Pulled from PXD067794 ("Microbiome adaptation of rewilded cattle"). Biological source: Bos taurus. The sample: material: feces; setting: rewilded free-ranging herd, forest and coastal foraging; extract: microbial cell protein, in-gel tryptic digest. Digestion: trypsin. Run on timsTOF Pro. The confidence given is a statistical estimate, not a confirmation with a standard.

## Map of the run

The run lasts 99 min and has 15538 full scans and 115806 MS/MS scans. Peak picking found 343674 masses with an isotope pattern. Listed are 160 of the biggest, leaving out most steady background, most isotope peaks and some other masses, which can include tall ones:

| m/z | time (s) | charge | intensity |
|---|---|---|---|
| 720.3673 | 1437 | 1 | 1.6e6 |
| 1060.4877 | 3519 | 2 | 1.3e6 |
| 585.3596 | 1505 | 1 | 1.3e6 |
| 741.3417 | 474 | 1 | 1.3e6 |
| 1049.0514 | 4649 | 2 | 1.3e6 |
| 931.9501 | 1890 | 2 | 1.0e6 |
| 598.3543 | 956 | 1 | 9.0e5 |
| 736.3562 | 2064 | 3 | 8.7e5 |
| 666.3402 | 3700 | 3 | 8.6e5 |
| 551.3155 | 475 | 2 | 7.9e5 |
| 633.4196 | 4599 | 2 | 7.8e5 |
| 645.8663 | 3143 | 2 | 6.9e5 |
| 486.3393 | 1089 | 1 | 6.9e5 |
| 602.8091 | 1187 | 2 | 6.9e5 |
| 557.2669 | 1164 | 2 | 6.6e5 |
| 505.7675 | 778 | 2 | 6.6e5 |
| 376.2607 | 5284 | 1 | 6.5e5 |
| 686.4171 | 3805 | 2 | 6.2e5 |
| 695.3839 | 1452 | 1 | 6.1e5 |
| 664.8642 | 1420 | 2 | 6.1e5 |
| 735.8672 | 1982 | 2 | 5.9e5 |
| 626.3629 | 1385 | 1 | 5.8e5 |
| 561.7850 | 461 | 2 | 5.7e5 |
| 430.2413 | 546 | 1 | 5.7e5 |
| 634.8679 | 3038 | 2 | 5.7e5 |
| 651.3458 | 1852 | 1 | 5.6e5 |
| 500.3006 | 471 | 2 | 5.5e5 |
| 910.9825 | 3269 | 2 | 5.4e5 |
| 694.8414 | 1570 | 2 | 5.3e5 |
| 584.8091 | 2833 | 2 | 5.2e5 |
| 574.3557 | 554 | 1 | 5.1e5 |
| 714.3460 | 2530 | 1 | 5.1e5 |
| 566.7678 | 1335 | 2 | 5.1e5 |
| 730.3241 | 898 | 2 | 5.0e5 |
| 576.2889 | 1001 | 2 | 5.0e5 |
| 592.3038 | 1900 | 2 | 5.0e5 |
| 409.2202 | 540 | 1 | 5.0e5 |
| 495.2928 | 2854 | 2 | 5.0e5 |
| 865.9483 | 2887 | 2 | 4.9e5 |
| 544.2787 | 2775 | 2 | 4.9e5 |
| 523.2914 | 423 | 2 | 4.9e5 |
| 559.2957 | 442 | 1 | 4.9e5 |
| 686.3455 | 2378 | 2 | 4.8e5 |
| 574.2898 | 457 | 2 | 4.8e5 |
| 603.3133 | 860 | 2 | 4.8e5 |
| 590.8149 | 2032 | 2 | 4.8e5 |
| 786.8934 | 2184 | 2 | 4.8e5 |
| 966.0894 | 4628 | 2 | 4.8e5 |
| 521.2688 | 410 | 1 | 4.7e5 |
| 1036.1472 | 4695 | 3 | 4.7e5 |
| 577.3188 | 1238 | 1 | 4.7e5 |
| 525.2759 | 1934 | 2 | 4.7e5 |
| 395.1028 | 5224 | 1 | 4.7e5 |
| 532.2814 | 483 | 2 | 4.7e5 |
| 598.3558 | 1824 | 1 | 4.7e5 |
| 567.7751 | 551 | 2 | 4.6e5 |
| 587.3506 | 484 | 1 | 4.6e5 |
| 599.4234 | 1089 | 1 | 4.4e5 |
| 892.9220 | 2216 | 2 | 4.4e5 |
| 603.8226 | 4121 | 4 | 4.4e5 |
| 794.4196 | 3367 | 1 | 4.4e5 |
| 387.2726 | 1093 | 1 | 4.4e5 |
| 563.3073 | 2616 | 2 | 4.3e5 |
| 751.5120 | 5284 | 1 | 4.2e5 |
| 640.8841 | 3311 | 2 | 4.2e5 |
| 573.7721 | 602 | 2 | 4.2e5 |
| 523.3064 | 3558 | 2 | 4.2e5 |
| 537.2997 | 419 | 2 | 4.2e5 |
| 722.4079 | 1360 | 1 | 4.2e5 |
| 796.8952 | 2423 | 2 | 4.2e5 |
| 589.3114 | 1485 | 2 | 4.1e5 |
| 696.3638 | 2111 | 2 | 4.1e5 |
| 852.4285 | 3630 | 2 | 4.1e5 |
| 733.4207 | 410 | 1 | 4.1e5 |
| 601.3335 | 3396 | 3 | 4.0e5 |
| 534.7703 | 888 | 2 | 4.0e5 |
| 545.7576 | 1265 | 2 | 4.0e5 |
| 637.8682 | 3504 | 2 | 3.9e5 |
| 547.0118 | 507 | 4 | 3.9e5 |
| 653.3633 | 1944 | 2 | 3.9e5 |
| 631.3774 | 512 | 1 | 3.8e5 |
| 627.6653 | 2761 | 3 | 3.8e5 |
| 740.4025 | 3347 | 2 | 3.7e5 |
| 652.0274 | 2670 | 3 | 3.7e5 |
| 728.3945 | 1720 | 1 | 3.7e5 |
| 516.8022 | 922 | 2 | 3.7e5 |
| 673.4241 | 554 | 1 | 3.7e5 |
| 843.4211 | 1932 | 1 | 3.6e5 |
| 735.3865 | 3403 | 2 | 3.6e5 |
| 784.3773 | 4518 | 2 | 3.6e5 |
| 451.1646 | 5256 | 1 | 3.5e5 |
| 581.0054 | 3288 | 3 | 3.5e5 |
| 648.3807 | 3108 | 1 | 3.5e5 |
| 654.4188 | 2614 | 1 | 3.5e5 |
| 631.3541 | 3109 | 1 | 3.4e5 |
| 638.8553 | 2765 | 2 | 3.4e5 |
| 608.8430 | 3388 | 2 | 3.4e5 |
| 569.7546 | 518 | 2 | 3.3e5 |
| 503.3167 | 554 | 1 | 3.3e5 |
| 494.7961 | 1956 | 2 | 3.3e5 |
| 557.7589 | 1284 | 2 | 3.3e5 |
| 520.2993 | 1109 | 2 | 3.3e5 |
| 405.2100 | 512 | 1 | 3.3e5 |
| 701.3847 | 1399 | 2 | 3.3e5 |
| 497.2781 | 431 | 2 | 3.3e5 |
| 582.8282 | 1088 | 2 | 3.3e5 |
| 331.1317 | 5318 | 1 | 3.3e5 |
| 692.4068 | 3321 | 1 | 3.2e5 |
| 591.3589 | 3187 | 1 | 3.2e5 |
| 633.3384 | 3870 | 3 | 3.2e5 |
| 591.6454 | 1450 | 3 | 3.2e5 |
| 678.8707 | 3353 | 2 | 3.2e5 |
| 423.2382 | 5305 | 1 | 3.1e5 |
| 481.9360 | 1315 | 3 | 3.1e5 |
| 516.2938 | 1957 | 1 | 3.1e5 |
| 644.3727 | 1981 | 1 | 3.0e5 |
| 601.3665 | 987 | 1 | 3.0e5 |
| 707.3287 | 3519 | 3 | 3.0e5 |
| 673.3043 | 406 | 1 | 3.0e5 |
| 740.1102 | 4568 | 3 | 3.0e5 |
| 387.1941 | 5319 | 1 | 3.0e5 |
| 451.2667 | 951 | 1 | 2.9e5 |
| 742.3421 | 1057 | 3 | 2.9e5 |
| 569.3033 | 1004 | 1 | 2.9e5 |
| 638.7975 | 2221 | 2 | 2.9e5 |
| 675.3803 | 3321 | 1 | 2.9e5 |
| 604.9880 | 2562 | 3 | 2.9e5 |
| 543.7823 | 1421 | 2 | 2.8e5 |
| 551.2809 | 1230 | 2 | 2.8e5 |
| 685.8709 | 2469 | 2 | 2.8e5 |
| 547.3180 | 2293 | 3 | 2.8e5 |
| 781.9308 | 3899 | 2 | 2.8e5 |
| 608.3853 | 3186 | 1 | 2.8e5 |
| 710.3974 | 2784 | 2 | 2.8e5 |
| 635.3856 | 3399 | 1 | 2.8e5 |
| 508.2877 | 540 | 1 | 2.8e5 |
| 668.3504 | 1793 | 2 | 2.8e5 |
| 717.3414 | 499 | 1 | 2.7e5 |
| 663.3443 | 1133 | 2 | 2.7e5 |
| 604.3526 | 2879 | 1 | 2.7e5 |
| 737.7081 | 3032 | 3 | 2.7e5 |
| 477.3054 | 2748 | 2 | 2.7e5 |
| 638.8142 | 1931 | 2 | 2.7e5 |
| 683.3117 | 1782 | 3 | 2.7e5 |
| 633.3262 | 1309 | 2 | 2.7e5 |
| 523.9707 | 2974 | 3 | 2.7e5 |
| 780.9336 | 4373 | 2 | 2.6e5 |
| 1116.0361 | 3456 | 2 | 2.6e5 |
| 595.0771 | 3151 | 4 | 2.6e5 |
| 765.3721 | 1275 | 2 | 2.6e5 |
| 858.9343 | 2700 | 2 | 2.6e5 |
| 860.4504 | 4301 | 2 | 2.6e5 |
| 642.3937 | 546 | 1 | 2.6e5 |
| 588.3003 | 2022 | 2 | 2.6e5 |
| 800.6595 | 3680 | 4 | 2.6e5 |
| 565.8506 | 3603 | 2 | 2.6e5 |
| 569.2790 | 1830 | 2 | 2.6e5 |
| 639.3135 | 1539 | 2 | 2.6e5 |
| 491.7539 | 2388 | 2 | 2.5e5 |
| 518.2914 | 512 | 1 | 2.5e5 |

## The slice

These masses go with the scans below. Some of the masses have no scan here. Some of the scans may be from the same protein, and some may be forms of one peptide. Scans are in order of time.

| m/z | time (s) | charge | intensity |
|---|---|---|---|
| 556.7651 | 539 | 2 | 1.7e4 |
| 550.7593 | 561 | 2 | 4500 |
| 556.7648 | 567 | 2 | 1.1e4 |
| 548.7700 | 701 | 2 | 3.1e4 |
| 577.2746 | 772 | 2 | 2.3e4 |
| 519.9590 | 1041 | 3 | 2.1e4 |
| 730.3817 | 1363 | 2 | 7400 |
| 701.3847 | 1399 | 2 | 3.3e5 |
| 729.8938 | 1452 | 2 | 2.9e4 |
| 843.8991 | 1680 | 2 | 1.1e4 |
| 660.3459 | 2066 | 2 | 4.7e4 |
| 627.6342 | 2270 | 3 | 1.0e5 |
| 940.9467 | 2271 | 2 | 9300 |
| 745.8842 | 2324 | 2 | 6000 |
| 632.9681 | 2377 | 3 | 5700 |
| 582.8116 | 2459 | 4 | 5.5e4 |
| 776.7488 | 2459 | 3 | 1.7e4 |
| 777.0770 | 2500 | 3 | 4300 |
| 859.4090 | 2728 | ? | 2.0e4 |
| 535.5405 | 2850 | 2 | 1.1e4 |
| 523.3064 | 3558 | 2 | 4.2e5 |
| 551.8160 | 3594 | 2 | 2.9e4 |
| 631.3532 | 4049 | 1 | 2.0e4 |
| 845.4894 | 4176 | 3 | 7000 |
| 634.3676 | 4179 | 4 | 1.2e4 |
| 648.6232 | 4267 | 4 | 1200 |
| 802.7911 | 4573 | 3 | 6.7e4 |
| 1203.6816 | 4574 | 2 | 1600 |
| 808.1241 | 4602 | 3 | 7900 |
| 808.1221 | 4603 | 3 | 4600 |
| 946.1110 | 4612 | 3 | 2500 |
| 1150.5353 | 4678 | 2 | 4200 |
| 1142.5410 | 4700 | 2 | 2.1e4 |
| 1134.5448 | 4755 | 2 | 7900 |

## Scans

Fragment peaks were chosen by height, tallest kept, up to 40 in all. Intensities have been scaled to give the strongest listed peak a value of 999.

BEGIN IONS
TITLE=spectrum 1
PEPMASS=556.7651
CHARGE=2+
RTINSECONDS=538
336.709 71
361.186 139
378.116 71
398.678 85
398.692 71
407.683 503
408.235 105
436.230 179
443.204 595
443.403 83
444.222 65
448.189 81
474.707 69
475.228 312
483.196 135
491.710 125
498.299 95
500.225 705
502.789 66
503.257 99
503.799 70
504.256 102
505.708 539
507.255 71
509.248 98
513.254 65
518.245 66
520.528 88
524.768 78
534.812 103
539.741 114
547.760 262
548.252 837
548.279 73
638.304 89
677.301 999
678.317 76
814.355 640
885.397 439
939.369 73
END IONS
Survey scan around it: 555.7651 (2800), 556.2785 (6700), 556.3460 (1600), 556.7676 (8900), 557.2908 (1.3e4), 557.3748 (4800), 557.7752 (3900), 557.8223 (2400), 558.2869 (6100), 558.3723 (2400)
What each peak is: 361.186 = y3 +GER, 475.228 = y4 +N, 677.301 = y5 +W[Oxidation], 814.355 = y6 +H, 407.683 = y6^2+, 885.397 = y7 +A, 443.204 = y7^2+, 500.225 = y8^2+ +N, 436.230 = b4, 638.304 = b5 +W[Oxidation], 398.678 = y6-H2O^2+, 491.710 = y8-NH3^2+, 408.235 = a4, 547.760 = precursor-H2O^2+, 548.252 = precursor-NH3^2+
Potential peptides: {"LNAHW[Oxidation]NGER": "fairly high, 90%"}

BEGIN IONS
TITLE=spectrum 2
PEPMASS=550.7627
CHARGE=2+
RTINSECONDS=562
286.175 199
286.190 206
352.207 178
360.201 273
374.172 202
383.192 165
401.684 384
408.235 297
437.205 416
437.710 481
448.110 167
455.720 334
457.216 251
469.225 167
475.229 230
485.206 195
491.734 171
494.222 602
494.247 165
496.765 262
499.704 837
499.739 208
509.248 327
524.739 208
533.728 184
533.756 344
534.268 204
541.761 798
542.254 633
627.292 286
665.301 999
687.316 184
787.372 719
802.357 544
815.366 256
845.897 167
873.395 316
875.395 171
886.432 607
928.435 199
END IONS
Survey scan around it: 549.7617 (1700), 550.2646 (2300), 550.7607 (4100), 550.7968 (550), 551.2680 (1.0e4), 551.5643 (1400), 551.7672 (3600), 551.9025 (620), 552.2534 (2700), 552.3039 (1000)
Against scan 1, this peptide measures about 12.00 Da lighter. Recurring here: that scan's y4. Shifted by that mass, divided by the ion's charge: scan 1's y5 to 665.301, y6 to 802.357, y6^2+ to 401.684, y7 to 873.395, y7^2+ to 437.205.
What each peak is: 475.229 = y4, 665.301 = y5 +W[Trp->Kynurenin], 802.357 = y6 +H, 401.684 = y6^2+, 873.395 = y7 +A, 437.205 = y7^2+, 494.222 = y8^2+ +N, 457.216 = y4-H2O, 541.761 = precursor-H2O^2+, 542.254 = precursor-NH3^2+
Potential peptides: {"LNAHW[Trp->Kynurenin]NGER": "fairly high, 90%"}

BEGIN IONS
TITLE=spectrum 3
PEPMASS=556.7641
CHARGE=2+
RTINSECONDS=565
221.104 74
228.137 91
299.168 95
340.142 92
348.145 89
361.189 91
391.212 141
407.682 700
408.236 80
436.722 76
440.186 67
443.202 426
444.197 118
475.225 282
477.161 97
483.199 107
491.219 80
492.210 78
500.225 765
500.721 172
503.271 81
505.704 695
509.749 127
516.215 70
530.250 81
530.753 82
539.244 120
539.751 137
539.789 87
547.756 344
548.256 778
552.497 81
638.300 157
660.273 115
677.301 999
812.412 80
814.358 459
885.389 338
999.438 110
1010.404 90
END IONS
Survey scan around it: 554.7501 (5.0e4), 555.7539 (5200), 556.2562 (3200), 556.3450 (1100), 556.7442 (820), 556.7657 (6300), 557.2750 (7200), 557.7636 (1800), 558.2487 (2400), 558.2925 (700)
The same precursor as scan 1 and at about the same time. The peaks in common include that scan's y3, y4, y5, y6, y6^2+, y7, y7^2+ and y8^2+.
What each peak is: 361.189 = y3 +GER, 475.225 = y4 +N, 677.301 = y5 +W[Oxidation], 814.358 = y6 +H, 407.682 = y6^2+, 885.389 = y7 +A, 443.202 = y7^2+, 999.438 = y8 +N, 500.225 = y8^2+, 228.137 = b2 +LN, 299.168 = b3 +A, 638.300 = b5 +HW[Oxidation], 660.273 = y5-NH3, 491.219 = y8-H2O^2+, 547.756 = precursor-H2O^2+, 548.256 = precursor-NH3^2+, 340.142 = HW[Oxidation] internal
Potential peptides: {"LNAHW[Oxidation]NGER": "fairly high, 90%"}

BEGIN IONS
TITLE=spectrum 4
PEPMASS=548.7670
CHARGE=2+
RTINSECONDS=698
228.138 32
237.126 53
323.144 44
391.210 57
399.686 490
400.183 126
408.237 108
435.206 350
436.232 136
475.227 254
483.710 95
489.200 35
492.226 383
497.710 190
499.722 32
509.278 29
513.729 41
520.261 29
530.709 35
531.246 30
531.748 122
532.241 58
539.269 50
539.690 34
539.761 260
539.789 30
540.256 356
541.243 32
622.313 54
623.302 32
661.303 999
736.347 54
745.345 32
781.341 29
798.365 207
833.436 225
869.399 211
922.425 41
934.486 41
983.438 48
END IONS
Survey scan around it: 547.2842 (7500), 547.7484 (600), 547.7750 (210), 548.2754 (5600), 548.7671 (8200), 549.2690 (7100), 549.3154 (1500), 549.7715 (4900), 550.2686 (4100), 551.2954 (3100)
Against scan 2, this peptide measures about 3.99 Da lighter. Recurring here: scan 2's y4. Moved by the same mass, divided by the ion's charge: scan 2's y5 to 661.303, y6 to 798.365, y6^2+ to 399.686, y7 to 869.399, y7^2+ to 435.206.
What each peak is: 475.227 = y4, 661.303 = y5 +W, 798.365 = y6 +H, 399.686 = y6^2+, 869.399 = y7 +A, 435.206 = y7^2+, 983.438 = y8 +N, 492.226 = y8^2+, 228.138 = b2 +LN, 436.232 = b4 +AH, 622.313 = b5 +W, 736.347 = b6 +N, 922.425 = b8 +GE, 781.341 = y6-NH3, 483.710 = y8-NH3^2+, 408.237 = a4, 539.761 = precursor-H2O^2+, 540.256 = precursor-NH3^2+, 323.144 = NAH internal
Potential peptides: {"LNAHWNGER": "high, 99%"}

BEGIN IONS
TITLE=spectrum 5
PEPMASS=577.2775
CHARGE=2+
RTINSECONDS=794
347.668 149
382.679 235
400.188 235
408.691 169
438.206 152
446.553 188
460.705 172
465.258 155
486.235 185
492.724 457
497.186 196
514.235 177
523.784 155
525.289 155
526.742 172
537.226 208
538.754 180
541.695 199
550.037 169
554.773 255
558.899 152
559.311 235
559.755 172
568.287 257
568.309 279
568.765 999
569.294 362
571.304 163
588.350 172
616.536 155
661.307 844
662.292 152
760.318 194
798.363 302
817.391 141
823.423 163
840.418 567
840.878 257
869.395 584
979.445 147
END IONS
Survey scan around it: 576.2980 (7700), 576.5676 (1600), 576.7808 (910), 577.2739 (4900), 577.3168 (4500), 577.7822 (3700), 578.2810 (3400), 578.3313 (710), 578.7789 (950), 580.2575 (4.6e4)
What each peak is: 661.307 = y5, 798.363 = y6 +H, 869.395 = y7 +A, 979.445 = b8, 662.292 = b5-NH3, 568.765 = precursor-NH3^2+
Potential peptides: {"[Carbamidomethyl]-LNAHWNGER": "very low, 25%"}

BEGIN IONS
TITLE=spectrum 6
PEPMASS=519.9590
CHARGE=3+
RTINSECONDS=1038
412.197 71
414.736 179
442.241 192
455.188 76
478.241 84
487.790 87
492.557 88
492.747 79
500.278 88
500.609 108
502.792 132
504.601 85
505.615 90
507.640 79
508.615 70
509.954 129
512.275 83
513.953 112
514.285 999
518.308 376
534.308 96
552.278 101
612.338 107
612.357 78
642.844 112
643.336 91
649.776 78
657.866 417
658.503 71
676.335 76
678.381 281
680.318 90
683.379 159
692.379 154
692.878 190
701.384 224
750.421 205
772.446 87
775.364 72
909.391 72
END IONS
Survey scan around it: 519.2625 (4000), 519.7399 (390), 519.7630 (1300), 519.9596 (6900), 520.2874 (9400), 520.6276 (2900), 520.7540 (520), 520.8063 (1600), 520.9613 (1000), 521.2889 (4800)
What each peak is: 518.308 = y4, 657.866 = y12^2+, 701.384 = y13^2+ +S, 442.241 = b4, 683.379 = b7 +LGA, 642.844 = b12^2+, 692.379 = b13^2+ +V, 512.275 = b10-NH3^2+, 513.953 = precursor-H2O^3+, 514.285 = precursor-NH3^3+, 692.878 = b13^2+ 13C
Potential peptides: {"RSPTLGASNRPFVR": "high, 99%"}

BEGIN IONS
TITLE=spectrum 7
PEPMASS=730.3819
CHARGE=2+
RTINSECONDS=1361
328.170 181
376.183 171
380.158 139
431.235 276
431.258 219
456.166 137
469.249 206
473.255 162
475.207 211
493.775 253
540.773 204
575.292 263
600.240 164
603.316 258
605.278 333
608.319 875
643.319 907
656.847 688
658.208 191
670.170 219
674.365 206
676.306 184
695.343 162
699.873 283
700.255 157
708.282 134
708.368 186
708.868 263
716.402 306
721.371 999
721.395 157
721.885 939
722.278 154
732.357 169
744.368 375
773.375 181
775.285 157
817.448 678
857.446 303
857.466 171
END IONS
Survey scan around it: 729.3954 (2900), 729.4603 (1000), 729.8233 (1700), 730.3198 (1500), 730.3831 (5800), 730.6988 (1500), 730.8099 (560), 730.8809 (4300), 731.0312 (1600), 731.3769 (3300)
What each peak is: 431.235 = y3 +QQR, 643.319 = y5 +PD, 744.368 = y6 +T, 857.446 = y7 +L, 608.319 = y10^2+ +TEK, 656.847 = y11^2+ +P, 603.316 = b5, 716.402 = b6 +L, 817.448 = b7 +T, 328.170 = b3-H2O, 721.371 = precursor-H2O^2+
Potential peptides: {"FPTEKLTPDQQR": "high, 99%"}

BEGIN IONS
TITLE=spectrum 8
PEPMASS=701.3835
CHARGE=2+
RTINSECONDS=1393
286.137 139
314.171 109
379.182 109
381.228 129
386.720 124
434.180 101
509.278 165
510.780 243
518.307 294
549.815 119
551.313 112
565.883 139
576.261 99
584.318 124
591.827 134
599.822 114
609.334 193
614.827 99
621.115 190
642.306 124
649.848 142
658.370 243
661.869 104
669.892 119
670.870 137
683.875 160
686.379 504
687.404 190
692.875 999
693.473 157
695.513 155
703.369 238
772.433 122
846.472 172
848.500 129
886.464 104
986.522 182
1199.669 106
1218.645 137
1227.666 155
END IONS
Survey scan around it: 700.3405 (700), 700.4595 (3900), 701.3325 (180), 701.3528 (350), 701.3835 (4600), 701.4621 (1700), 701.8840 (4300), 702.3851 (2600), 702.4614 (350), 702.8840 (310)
What each peak is: 518.307 = y4, 609.334 = y11^2+, 286.137 = b3 +SPT, 1227.666 = b12, 986.522 = y9-NH3, 549.815 = y10-H2O^2+, 1199.669 = y11-H2O, 509.278 = b6-H2O, 692.875 = precursor-NH3^2+
Potential peptides: {"SPTLGASNRPFVR": "fairly high, 90%"}

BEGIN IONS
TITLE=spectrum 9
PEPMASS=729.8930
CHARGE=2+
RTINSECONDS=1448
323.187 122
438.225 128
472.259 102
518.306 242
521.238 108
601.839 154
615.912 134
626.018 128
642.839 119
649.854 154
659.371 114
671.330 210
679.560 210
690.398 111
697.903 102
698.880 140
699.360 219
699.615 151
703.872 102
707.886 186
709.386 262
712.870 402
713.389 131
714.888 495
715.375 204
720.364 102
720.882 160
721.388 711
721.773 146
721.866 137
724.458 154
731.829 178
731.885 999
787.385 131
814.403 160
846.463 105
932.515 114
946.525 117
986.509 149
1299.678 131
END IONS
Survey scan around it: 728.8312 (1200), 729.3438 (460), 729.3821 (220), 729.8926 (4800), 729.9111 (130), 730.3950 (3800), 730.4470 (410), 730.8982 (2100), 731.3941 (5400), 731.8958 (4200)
What each peak is: 518.306 = y4, 946.525 = y8, 671.330 = b7, 642.839 = b12^2+, 986.509 = y9-NH3, 720.882 = precursor-H2O^2+, 721.388 = precursor-NH3^2+
Potential peptides: {"[Carbamidomethyl]-SPTLGASNRPFVR": "very low, 35%"}

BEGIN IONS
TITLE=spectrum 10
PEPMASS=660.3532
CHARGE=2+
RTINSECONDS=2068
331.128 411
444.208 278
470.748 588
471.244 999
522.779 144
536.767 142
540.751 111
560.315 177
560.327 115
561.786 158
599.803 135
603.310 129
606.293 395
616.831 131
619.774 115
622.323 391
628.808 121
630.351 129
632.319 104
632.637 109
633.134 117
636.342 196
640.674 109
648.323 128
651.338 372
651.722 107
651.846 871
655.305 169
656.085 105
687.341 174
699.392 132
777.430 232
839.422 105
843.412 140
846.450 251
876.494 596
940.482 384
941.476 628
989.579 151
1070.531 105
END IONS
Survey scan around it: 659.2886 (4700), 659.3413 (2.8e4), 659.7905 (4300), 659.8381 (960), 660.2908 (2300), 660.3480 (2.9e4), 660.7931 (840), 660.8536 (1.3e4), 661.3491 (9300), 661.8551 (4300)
What each peak is: 777.430 = y6, 876.494 = y7 +V, 989.579 = y8 +I, 616.831 = y10^2+ +NE, 331.128 = b3 +SNE, 444.208 = b4 +I, 699.392 = b6 +VR, 846.450 = b7 +F, 522.779 = b9^2+ +PT, 603.310 = y5-H2O, 651.338 = precursor-H2O^2+, 651.846 = precursor-NH3^2+
Potential peptides: {"SNEIVRFPTEK": "high, 99%"}

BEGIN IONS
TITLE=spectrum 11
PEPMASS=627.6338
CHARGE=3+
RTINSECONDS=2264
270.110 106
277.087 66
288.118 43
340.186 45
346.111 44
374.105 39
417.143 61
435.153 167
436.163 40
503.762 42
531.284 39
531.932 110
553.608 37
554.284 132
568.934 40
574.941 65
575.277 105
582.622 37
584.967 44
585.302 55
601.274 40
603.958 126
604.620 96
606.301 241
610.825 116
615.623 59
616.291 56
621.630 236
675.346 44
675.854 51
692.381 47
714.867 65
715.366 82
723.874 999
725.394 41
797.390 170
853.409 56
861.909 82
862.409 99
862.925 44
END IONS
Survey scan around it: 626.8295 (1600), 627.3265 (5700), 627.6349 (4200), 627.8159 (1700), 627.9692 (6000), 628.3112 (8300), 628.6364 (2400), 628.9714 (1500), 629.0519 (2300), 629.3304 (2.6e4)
What each peak is: 503.762 = y8^2+, 554.284 = y9^2+ +T, 610.825 = y10^2+ +L, 675.346 = y11^2+ +E, 723.874 = y12^2+ +P, 797.390 = y13^2+ +M[Oxidation], 531.932 = y13^3+, 861.909 = y14^2+ +E, 574.941 = y14^3+, 603.958 = y15^3+ +S, 288.118 = b3 +ASE, 435.153 = b4 +M[Oxidation], 714.867 = y12-H2O^2+, 715.366 = y12-NH3^2+, 270.110 = b3-H2O, 417.143 = b4-H2O, 606.301 = precursor-CH4SO^3+, 621.630 = precursor-H2O^3+, 277.087 = EM[Oxidation] internal, 340.186 = PEL internal, 575.277 = y14^3+ 13C, 675.854 = y11^2+ 13C, 862.409 = y14^2+ 13C
Potential peptides: {"ASEM[Oxidation]PELTSM[Oxidation]HTLFVR": "fairly high, 90%"}

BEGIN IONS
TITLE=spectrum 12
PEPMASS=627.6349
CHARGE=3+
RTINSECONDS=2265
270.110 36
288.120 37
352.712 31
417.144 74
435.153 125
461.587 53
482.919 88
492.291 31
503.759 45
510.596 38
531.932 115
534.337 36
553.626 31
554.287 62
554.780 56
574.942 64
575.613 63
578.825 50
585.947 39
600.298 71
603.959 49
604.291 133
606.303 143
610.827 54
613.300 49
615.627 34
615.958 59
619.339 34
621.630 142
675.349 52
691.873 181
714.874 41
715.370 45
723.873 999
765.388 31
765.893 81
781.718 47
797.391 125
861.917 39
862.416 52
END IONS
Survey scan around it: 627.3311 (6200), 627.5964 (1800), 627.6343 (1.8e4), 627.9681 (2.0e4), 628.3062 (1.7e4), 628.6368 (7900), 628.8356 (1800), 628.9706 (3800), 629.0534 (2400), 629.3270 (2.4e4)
Same precursor as scan 11 and at about the same time. Recurring here: scan 11's y10^2+, y11^2+, y12^2+, y13^2+, y13^3+, y14^2+, y14^3+ and y15^3+.
What each peak is: 534.337 = y4, 503.759 = y8^2+, 554.287 = y9^2+ +T, 610.827 = y10^2+ +L, 675.349 = y11^2+ +E, 723.873 = y12^2+ +P, 797.391 = y13^2+ +M[Oxidation], 531.932 = y13^3+, 861.917 = y14^2+ +E, 574.942 = y14^3+, 603.959 = y15^3+ +S, 288.120 = b3 +ASE, 435.153 = b4 +M[Oxidation], 578.825 = y10-CH4SO^2+, 691.873 = y12-CH4SO^2+, 714.874 = y12-H2O^2+, 715.370 = y12-NH3^2+, 765.388 = y13-CH4SO^2+, 270.110 = b3-H2O, 417.144 = b4-H2O, 606.303 = precursor-CH4SO^3+, 621.630 = precursor-H2O^3+, 862.416 = y14^2+ 13C
Potential peptides: {"ASEM[Oxidation]PELTSM[Oxidation]HTLFVR": "high, 99%"}

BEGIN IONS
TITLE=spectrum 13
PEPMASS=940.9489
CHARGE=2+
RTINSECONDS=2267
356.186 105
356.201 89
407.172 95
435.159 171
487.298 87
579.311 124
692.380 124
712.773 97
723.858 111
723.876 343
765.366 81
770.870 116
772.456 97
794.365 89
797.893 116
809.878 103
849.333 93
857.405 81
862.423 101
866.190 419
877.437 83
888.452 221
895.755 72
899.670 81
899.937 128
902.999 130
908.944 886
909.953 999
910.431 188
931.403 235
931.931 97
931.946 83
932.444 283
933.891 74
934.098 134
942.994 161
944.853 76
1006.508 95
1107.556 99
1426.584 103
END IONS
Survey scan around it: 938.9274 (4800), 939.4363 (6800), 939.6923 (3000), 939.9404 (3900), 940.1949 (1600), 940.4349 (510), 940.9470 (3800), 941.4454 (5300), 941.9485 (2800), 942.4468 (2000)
What each peak is: 772.456 = y6, 1006.508 = y8 +SM[Oxidation], 1107.556 = y9 +T, 723.876 = y12^2+ +PEL, 435.159 = b4, 931.946 = precursor-H2O^2+, 932.444 = precursor-NH3^2+
Potential peptides: {"ASEM[Oxidation]PELTSM[Oxidation]HTLFVR": "fairly high, 90%"}

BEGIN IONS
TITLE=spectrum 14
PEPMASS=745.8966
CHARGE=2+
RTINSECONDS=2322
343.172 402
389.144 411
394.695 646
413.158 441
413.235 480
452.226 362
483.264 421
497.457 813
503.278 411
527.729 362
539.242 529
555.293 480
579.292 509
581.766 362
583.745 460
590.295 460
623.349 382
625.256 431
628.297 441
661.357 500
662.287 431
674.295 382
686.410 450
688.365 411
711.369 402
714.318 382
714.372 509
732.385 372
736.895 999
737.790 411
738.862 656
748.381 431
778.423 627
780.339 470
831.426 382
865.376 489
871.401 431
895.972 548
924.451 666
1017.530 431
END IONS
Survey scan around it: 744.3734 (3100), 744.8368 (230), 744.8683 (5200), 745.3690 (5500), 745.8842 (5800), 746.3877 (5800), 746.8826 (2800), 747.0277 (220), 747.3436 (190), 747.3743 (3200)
What each peak is: 736.895 = precursor-H2O^2+
Potential peptides: {"SPRM[Oxidation]SLRSSVAQR": "very low, 30%"}

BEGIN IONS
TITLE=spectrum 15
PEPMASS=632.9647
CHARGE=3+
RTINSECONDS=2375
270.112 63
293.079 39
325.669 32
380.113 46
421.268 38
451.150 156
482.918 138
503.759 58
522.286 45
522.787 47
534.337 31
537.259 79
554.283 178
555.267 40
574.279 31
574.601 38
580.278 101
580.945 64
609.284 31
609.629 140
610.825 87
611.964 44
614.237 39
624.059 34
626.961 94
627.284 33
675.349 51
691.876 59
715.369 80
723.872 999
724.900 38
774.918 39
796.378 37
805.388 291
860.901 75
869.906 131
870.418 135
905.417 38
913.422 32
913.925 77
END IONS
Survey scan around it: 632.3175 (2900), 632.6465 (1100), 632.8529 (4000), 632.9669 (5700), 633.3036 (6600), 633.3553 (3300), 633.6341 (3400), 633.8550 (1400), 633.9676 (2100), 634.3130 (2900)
Relative to scan 12, this peptide measures about 15.99 Da heavier. Recurring here: that scan's y4, y8^2+, y9^2+, y10^2+, y11^2+ and y12^2+. Moved by the same mass, divided by the ion's charge: that scan's b4 to 451.150, y13^2+ to 805.388, y13^3+ to 537.259, y14^2+ to 869.906, y14^3+ to 580.278.
What each peak is: 534.337 = y4, 503.759 = y8^2+, 554.283 = y9^2+ +T, 610.825 = y10^2+ +L, 675.349 = y11^2+ +E, 723.872 = y12^2+ +P, 805.388 = y13^2+ +M[Dioxidation], 537.259 = y13^3+, 869.906 = y14^2+ +E, 580.278 = y14^3+, 913.422 = y15^2+ +S, 609.284 = y15^3+, 451.150 = b4, 522.286 = y9-CH4SO^2+, 691.876 = y12-CH4SO^2+, 796.378 = y13-H2O^2+, 860.901 = y14-H2O^2+, 270.112 = b3-H2O, 626.961 = precursor-H2O^3+, 627.284 = precursor-NH3^3+, 293.079 = EM[Dioxidation] internal, 380.113 = SEM[Dioxidation] internal, 522.787 = y9-CH4SO^2+ 13C
Potential peptides: {"ASEM[Dioxidation]PELTSM[Oxidation]HTLFVR": "fairly high, 90%"}

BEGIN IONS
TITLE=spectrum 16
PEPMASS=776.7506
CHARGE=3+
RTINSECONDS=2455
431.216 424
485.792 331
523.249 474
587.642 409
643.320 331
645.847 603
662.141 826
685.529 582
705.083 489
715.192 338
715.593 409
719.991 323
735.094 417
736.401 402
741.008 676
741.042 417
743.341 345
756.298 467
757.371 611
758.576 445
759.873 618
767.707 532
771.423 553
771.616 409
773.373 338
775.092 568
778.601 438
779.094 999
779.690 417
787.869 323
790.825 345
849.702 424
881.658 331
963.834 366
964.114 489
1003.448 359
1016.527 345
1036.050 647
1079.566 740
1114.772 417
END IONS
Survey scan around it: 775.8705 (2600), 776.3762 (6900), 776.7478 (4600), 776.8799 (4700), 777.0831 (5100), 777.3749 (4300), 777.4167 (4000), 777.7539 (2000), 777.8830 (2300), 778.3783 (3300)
What each peak is: 643.320 = y5, 1036.050 = y17^2+, 1079.566 = y18^2+ +S, 736.401 = b13^2+
Potential peptides: {"AVSNEIVRFPTEKLTPDQQR": "low, 60%"}

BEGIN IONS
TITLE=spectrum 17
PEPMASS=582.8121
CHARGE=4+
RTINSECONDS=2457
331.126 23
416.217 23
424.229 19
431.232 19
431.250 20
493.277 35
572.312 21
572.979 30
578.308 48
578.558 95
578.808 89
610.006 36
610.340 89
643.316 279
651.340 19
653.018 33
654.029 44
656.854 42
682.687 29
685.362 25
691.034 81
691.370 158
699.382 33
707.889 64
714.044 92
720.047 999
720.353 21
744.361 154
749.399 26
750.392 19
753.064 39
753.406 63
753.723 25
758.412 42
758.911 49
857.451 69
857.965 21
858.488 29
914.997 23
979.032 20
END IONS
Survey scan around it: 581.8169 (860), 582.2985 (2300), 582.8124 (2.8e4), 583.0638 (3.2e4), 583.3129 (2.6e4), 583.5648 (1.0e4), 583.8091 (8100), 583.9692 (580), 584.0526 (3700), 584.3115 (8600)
Compared with scan 7, this peptide measures about 868.47 Da heavier. The peaks in common include scan 7's y3, y5, y6, y7 and y11^2+.
What each peak is: 431.232 = y3 +QQR, 643.316 = y5 +PD, 744.361 = y6 +T, 857.451 = y7 +L, 493.277 = y8^2+ +K, 656.854 = y11^2+ +PTE, 857.965 = y14^2+ +VRF, 572.312 = y14^3+, 610.006 = y15^3+ +I, 979.032 = y16^2+ +E, 653.018 = y16^3+, 691.034 = y17^3+ +N, 720.047 = y18^3+ +S, 753.064 = y19^3+ +V, 578.308 = precursor-H2O^4+, 578.558 = precursor-NH3^4+, 331.126 = SNE internal, 578.808 = precursor-NH3^4+ 13C, 691.370 = y17^3+ 13C
Potential peptides: {"AVSNEIVRFPTEKLTPDQQR": "high, 99%"}

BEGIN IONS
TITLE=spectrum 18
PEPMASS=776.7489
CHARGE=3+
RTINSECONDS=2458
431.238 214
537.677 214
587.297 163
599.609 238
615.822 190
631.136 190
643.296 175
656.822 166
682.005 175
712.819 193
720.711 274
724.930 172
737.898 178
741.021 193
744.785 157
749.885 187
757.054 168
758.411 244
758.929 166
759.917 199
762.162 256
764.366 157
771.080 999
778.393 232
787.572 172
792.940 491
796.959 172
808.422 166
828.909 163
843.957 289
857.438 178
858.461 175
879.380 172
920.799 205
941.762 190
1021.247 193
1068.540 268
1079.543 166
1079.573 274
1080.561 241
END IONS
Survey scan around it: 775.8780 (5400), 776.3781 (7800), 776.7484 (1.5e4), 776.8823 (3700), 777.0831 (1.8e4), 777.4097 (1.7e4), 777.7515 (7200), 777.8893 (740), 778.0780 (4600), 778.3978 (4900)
What each peak is: 431.238 = y3 +QQR, 857.438 = y7, 808.422 = y13^2+, 1079.573 = y18^2+, 792.940 = b14^2+, 1068.540 = b19-H2O^2+, 771.080 = precursor-NH3^3+
Potential peptides: {"AVSNEIVRFPTEKLTPDQQR": "fairly high, 90%"}

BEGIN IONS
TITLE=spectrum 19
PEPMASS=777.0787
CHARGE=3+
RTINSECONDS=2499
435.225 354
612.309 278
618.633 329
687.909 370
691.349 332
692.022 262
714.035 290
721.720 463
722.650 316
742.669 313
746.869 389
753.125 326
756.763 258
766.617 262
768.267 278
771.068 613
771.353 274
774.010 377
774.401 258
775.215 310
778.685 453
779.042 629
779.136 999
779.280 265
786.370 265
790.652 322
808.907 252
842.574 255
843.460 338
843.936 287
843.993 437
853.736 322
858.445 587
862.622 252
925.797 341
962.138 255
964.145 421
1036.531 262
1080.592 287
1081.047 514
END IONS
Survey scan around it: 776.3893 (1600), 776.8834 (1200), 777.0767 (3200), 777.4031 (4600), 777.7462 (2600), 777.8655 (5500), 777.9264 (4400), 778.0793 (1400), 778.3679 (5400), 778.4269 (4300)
What each peak is: no ion series assigned
Potential peptides: no confident match

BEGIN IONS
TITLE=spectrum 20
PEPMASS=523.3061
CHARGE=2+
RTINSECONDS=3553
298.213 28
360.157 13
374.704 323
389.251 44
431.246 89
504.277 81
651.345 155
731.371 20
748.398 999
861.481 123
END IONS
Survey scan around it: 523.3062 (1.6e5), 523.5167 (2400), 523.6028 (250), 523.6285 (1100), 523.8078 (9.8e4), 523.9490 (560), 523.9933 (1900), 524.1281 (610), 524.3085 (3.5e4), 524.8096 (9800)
What each peak is: 389.251 = y3 +TLR, 504.277 = y4 +D, 651.345 = y5 +F, 748.398 = y6 +P, 374.704 = y6^2+, 861.481 = y7 +L, 431.246 = y7^2+, 298.213 = b3 +ALL, 731.371 = y6-NH3, 360.157 = PFD internal
Potential peptides: {"ALLPFDTLR": "high, 99%"}

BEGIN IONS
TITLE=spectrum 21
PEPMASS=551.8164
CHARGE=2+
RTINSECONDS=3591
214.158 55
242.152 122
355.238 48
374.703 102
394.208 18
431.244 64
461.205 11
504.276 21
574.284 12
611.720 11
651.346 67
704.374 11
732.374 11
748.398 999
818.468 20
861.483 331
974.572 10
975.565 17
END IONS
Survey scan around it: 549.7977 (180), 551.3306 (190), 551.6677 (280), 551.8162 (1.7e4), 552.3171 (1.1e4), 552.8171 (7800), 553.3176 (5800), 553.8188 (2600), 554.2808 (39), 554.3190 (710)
Against scan 20, this peptide measures about 57.02 Da heavier. The peaks in common include that scan's y4, y5, y6, y6^2+, y7 and y7^2+. Shifted by that mass: that scan's b3 to 355.238.
What each peak is: 504.276 = y4, 651.346 = y5 +F, 748.398 = y6 +P, 374.703 = y6^2+, 861.483 = y7 +L, 431.244 = y7^2+, 974.572 = y8 +L, 242.152 = b2 +[Carbamidomethyl]-AL, 355.238 = b3 +L, 214.158 = a2, 461.205 = PFDT internal, 574.284 = PFDTL internal
Potential peptides: {"[Carbamidomethyl]-ALLPFDTLR": "fairly high, 85%"}

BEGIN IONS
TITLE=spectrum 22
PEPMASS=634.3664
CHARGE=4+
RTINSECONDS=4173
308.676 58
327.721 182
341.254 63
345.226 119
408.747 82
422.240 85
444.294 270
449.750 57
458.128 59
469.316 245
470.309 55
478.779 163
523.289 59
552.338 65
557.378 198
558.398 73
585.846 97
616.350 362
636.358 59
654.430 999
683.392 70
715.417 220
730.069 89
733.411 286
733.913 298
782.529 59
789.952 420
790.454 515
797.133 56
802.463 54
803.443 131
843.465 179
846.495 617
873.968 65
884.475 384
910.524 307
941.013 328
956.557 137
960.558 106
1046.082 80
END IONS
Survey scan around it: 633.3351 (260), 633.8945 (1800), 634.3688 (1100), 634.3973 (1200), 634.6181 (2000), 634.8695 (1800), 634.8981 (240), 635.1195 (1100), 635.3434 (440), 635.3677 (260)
What each peak is: 345.226 = y3 +LGR, 444.294 = y4 +V, 557.378 = y5 +L, 654.430 = y6 +P, 327.721 = y6^2+, 733.411 = y12^2+, 789.952 = y13^2+ +I, 846.495 = y14^2+ +I, 910.524 = y15^2+ +Q, 341.254 = b3 +KIV, 469.316 = b5 +GA, 616.350 = b6 +M[Oxidation], 308.676 = b6^2+, 715.417 = b7 +V, 843.465 = b8 +Q, 422.240 = b8^2+, 956.557 = b9 +I, 478.779 = b9^2+, 585.846 = b11^2+ +IT, 884.475 = b15^2+, 941.013 = b16^2+ +L, 1046.082 = b18^2+ +PL, 733.913 = y12^2+ 13C, 790.454 = y13^2+ 13C
Potential peptides: {"KIVGAM[Oxidation]VQIITYRDYLPLVLGR": "high, 99%"}

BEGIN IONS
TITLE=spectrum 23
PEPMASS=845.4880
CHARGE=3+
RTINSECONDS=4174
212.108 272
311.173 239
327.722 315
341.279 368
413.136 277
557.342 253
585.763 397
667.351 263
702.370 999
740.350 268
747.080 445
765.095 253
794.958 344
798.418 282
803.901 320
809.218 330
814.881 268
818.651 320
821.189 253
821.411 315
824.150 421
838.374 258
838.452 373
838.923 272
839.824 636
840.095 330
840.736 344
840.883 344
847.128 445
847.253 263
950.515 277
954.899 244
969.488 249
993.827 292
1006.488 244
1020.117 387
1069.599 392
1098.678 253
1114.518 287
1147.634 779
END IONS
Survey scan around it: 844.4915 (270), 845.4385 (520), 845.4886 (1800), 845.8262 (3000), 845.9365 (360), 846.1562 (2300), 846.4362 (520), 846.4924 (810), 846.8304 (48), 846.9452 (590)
What each peak is: 327.722 = y6^2+, 765.095 = y20^3+, 839.824 = precursor-NH3^3+
Potential peptides: {"KIVGAM[Oxidation]VQIITYRDYLPLVLGR": "low, 60%"}

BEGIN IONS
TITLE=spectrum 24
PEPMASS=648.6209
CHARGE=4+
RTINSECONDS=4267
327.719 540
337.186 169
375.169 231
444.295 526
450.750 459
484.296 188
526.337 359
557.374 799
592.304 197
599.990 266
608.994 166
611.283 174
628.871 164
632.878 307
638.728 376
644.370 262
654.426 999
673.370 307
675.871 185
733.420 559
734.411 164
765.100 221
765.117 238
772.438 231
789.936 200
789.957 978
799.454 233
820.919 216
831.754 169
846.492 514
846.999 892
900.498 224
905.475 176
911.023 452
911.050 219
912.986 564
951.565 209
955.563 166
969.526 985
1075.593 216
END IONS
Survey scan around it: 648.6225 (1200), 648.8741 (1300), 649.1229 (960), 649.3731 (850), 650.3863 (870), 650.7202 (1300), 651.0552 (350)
What each peak is: 444.295 = y4, 557.374 = y5 +L, 654.426 = y6 +P, 327.719 = y6^2+, 733.420 = y12^2+, 789.957 = y13^2+ +I, 846.492 = y14^2+ +I, 765.100 = y20^3+, 526.337 = b5, 673.370 = b6 +M[Oxidation], 337.186 = b6^2+, 772.438 = b7 +V, 900.498 = b8 +Q, 450.750 = b8^2+, 912.986 = b15^2+, 608.994 = b15^3+, 969.526 = b16^2+ +L, 951.565 = y16-NH3^2+, 644.370 = precursor-NH3^4+, 375.169 = M[Oxidation]VQ internal, 846.999 = y14^2+ 13C
Potential peptides: {"[Carbamidomethyl]-KIVGAM[Oxidation]VQIITYRDYLPLVLGR": "low, 40%", "K[Carbamidomethyl]IVGAM[Oxidation]VQIITYRDYLPLVLGR": "very low, 20%"}

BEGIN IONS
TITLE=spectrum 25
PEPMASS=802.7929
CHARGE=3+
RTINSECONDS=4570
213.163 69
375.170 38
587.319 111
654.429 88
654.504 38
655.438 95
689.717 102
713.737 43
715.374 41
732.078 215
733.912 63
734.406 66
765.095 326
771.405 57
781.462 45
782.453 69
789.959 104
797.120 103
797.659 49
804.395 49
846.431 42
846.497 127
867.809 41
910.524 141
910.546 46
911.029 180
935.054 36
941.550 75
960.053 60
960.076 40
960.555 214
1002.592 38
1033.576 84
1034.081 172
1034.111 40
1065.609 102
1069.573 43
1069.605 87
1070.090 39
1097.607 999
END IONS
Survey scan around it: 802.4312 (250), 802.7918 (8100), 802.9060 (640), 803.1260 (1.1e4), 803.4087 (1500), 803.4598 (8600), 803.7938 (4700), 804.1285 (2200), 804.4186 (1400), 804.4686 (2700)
Against scan 22, this peptide measures about 128.08 Da lighter. Recurring here: scan 22's y6, y13^2+, y14^2+ and y15^2+. Shifted by that mass: scan 22's b8 to 715.374 (b7 here).
What each peak is: 654.429 = y6, 789.959 = y13^2+, 846.497 = y14^2+ +I, 910.524 = y15^2+ +Q, 960.053 = y16^2+ +V, 1033.576 = y17^2+ +M[Oxidation], 1097.607 = y19^2+ +GA, 732.078 = y19^3+, 765.095 = y20^3+ +V, 213.163 = b2 +IV, 587.319 = b6, 715.374 = b7 +Q, 941.550 = b9 +II, 1065.609 = y19-CH4SO^2+, 781.462 = precursor-CH4SO^3+, 797.120 = precursor-NH3^3+, 375.170 = M[Oxidation]VQ internal, 911.029 = y15^2+ 13C, 1034.081 = y17^2+ 13C
Potential peptides: {"IVGAM[Oxidation]VQIITYRDYLPLVLGR": "fairly high, 90%"}

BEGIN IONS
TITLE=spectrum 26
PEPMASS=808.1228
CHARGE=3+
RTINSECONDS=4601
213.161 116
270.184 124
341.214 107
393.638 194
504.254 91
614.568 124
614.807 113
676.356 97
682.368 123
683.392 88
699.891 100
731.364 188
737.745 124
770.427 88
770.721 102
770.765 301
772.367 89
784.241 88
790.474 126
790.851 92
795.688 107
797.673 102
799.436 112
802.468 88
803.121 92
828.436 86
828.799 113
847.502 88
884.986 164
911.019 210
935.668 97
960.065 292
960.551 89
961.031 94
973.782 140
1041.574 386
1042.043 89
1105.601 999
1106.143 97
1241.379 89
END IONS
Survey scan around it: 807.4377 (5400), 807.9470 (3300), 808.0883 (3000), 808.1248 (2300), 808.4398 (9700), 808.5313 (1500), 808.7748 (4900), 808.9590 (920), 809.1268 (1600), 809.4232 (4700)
What each peak is: 960.065 = y16^2+, 1041.574 = y17^2+ +M[Dioxidation], 1105.601 = y19^2+ +GA, 770.427 = y20^3+ +V, 213.161 = b2 +IV, 270.184 = b3 +G, 341.214 = b4 +A, 504.254 = b5 +M[Dioxidation], 731.364 = b7 +VQ, 828.436 = b14^2+, 884.986 = b15^2+ +L
Potential peptides: {"IVGAM[Dioxidation]VQIITYRDYLPLVLGR": "low, 40%"}

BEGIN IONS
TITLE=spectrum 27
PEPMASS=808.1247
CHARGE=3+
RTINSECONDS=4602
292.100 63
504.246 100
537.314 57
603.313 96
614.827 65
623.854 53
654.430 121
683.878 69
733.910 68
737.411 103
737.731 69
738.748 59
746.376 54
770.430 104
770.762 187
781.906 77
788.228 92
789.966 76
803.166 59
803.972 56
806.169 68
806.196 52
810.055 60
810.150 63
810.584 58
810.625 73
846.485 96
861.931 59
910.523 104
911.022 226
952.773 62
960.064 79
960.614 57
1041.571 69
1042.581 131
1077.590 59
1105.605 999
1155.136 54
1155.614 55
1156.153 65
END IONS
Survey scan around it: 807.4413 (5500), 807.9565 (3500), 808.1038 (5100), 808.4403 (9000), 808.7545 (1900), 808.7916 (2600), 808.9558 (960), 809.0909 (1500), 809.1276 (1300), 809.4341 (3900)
What each peak is: 654.430 = y6, 789.966 = y13^2+, 846.485 = y14^2+ +I, 910.523 = y15^2+ +Q, 960.064 = y16^2+ +V, 1041.571 = y17^2+ +M[Dioxidation], 1105.605 = y19^2+ +GA, 1155.136 = y20^2+ +V, 770.430 = y20^3+, 504.246 = b5, 603.313 = b6 +V, 770.762 = y20^3+ 13C
Potential peptides: {"IVGAM[Dioxidation]VQIITYRDYLPLVLGR": "low, 40%"}

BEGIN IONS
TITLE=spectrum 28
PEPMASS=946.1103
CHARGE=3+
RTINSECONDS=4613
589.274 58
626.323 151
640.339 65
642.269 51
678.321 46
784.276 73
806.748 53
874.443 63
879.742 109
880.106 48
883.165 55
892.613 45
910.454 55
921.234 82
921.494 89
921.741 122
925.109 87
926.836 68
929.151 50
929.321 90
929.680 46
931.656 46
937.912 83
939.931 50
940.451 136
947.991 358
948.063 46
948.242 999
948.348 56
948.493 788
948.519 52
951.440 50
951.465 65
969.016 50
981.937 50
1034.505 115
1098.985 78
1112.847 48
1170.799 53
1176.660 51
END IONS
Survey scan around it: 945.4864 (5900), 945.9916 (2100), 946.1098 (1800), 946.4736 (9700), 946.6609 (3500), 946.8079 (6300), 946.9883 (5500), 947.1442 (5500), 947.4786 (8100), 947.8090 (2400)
What each peak is: 640.339 = y6, 874.443 = y8 +FS, 642.269 = b5, 981.937 = b16^2+, 1098.985 = b18^2+ +FS
Potential peptides: {"SLM[Oxidation]FM[Oxidation]QWGQLLDHDLDFSPEPAAR": "low, 60%"}

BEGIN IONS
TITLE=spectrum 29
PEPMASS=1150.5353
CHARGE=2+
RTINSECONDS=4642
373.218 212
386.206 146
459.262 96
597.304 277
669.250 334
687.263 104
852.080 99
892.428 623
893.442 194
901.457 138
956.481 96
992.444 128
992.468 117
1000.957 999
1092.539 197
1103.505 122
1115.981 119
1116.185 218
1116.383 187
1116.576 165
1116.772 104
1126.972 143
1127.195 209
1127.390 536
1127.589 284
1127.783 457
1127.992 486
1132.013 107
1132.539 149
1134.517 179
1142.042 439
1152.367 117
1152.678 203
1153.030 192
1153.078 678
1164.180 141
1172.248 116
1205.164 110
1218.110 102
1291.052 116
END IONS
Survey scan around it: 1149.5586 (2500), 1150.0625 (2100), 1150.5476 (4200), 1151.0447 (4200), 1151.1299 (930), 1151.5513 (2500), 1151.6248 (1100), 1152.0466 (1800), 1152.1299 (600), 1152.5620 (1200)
What each peak is: 373.218 = y3 +TPR, 892.428 = y7, 1092.539 = y9 +SL, 1000.957 = y17^2+, 597.304 = b5, 992.444 = y17-NH3^2+, 1142.042 = precursor-NH3^2+
Potential peptides: {"WLPAEYEDGFSLPFGW[Dioxidation]TPR": "very low, 35%"}

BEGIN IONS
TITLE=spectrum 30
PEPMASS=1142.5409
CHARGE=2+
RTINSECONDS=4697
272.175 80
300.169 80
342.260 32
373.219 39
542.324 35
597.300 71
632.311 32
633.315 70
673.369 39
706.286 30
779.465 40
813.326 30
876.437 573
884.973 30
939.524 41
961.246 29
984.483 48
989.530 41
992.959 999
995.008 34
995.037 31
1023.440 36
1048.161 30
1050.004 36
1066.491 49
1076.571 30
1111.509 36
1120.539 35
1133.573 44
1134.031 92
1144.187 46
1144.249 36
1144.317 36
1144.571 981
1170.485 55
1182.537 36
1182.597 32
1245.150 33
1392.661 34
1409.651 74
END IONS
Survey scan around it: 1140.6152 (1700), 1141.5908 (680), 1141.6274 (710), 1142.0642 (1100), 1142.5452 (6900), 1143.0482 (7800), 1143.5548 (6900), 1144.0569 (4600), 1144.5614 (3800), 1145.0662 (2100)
What each peak is: 272.175 = y2 +PR, 373.219 = y3 +T, 632.311 = y5 +GW[Oxidation], 876.437 = y7 +PF, 989.530 = y8 +L, 1076.571 = y9 +S, 992.959 = y17^2+, 300.169 = b2 +WL, 597.300 = b5 +PAE, 1134.031 = precursor-NH3^2+
Potential peptides: {"WLPAEYEDGFSLPFGW[Oxidation]TPR": "low, 40%"}

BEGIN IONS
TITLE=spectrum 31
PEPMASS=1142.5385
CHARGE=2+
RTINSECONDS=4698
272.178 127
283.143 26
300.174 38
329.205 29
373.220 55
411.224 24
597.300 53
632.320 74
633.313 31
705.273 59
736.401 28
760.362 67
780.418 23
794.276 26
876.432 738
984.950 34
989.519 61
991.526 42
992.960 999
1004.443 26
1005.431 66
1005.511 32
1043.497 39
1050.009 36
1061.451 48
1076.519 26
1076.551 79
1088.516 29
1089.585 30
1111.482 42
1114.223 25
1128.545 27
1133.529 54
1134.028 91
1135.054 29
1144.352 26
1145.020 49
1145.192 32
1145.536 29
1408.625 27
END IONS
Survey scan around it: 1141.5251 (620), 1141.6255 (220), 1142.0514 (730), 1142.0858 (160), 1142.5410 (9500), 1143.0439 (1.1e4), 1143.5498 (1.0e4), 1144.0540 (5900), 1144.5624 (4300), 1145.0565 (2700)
What each peak is: 373.220 = y3 +TPR, 632.320 = y5 +GW[Oxidation], 876.432 = y7 +PF, 989.519 = y8 +L, 1076.551 = y9 +S, 992.960 = y17^2+, 300.174 = b2 +WL, 597.300 = b5 +PAE, 760.362 = b6 +Y, 1004.443 = b8 +ED, 1061.451 = b9 +G, 1408.625 = b12 +FSL, 272.178 = a2, 1133.529 = precursor-H2O^2+, 1134.028 = precursor-NH3^2+, 411.224 = LPAE internal, 705.273 = PAEYED internal
Potential peptides: {"WLPAEYEDGFSLPFGW[Oxidation]TPR": "medium, 70%"}

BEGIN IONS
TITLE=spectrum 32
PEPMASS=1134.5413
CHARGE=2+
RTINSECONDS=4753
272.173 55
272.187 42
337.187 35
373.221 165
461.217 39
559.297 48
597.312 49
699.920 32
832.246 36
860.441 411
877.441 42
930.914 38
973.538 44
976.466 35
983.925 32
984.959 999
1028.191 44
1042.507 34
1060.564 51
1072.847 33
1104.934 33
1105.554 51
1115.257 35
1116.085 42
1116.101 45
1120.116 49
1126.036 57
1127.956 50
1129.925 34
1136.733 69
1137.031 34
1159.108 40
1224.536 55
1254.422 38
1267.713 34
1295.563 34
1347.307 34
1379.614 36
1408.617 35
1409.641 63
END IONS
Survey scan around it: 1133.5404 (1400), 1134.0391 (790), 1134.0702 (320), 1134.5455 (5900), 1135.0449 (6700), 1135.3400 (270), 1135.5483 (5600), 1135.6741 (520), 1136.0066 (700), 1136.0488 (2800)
What each peak is: 272.173 = y2 +PR, 373.221 = y3 +T, 559.297 = y4 +W, 860.441 = y7 +PFG, 973.538 = y8 +L, 1060.564 = y9 +S, 984.959 = y17^2+, 597.312 = b5, 1295.563 = b11, 1408.617 = b12 +L, 976.466 = y17-NH3^2+, 1126.036 = precursor-NH3^2+
Potential peptides: {"WLPAEYEDGFSLPFGWTPR": "fairly high, 90%"}

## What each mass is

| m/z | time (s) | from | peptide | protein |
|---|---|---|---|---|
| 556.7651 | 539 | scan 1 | LNAHW[Oxidation]NGER | MPO |
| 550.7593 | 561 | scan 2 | LNAHW[Trp->Kynurenin]NGER | MPO |
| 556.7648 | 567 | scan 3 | LNAHW[Oxidation]NGER | MPO |
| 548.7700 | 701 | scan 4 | LNAHWNGER | MPO |
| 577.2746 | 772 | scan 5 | [Carbamidomethyl]-LNAHWNGER (only a guess) | MPO, if the peptide is right |
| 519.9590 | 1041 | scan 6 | RSPTLGASNRPFVR | MPO |
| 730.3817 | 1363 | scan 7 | FPTEKLTPDQQR | MPO |
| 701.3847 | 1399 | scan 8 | SPTLGASNRPFVR | MPO |
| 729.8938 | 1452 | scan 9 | [Carbamidomethyl]-SPTLGASNRPFVR (only a guess) | MPO, if the peptide is right |
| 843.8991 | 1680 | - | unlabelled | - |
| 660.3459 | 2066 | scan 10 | SNEIVRFPTEK | MPO |
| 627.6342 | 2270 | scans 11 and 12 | ASEM[Oxidation]PELTSM[Oxidation]HTLFVR | MPO |
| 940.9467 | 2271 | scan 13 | ASEM[Oxidation]PELTSM[Oxidation]HTLFVR | MPO |
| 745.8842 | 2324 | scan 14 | SPRM[Oxidation]SLRSSVAQR (only a guess) | - |
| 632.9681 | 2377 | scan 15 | ASEM[Dioxidation]PELTSM[Oxidation]HTLFVR | MPO |
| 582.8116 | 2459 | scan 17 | AVSNEIVRFPTEKLTPDQQR | MPO |
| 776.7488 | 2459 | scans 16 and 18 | AVSNEIVRFPTEKLTPDQQR | MPO |
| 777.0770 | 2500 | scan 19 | unlabelled | - |
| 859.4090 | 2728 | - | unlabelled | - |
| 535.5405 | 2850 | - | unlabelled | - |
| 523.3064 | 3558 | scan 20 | ALLPFDTLR | MPO |
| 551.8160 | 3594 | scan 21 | [Carbamidomethyl]-ALLPFDTLR | MPO |
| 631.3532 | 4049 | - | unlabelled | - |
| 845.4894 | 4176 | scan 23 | KIVGAM[Oxidation]VQIITYRDYLPLVLGR (uncertain) | MPO, if the peptide is right |
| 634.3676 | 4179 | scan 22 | KIVGAM[Oxidation]VQIITYRDYLPLVLGR | MPO |
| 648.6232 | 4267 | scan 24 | [Carbamidomethyl]-KIVGAM[Oxidation]VQIITYRDYLPLVLGR (only a guess) | MPO, if the peptide is right |
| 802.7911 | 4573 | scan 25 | IVGAM[Oxidation]VQIITYRDYLPLVLGR | MPO |
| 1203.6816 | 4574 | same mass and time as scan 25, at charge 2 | IVGAM[Oxidation]VQIITYRDYLPLVLGR | MPO |
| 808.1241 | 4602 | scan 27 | IVGAM[Dioxidation]VQIITYRDYLPLVLGR (only a guess) | MPO, if the peptide is right |
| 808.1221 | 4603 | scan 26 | IVGAM[Dioxidation]VQIITYRDYLPLVLGR (only a guess) | MPO, if the peptide is right |
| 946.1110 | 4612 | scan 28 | SLM[Oxidation]FM[Oxidation]QWGQLLDHDLDFSPEPAAR (uncertain) | MPO, if the peptide is right |
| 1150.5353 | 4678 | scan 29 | WLPAEYEDGFSLPFGW[Dioxidation]TPR (only a guess) | MPO, if the peptide is right |
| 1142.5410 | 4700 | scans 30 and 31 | WLPAEYEDGFSLPFGW[Oxidation]TPR (uncertain) | MPO, if the peptide is right |
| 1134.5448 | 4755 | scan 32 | WLPAEYEDGFSLPFGWTPR | MPO |

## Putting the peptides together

- Scans 1, 2, 3, 4, 6, 7, 8, 10, 11, 12, 13, 15, 17, 18, 20, 21, 22, 25 and 32: 11 peptides of Myeloperoxidase (MPO, A6QPT4). These scans cover residues 158-190, 203-222, 349-357, 380-395, 407-415 and 422-443 of its 719 residues. Scans 5, 9, 16, 23, 24, 26, 27, 28, 29, 30 and 31 may belong here too.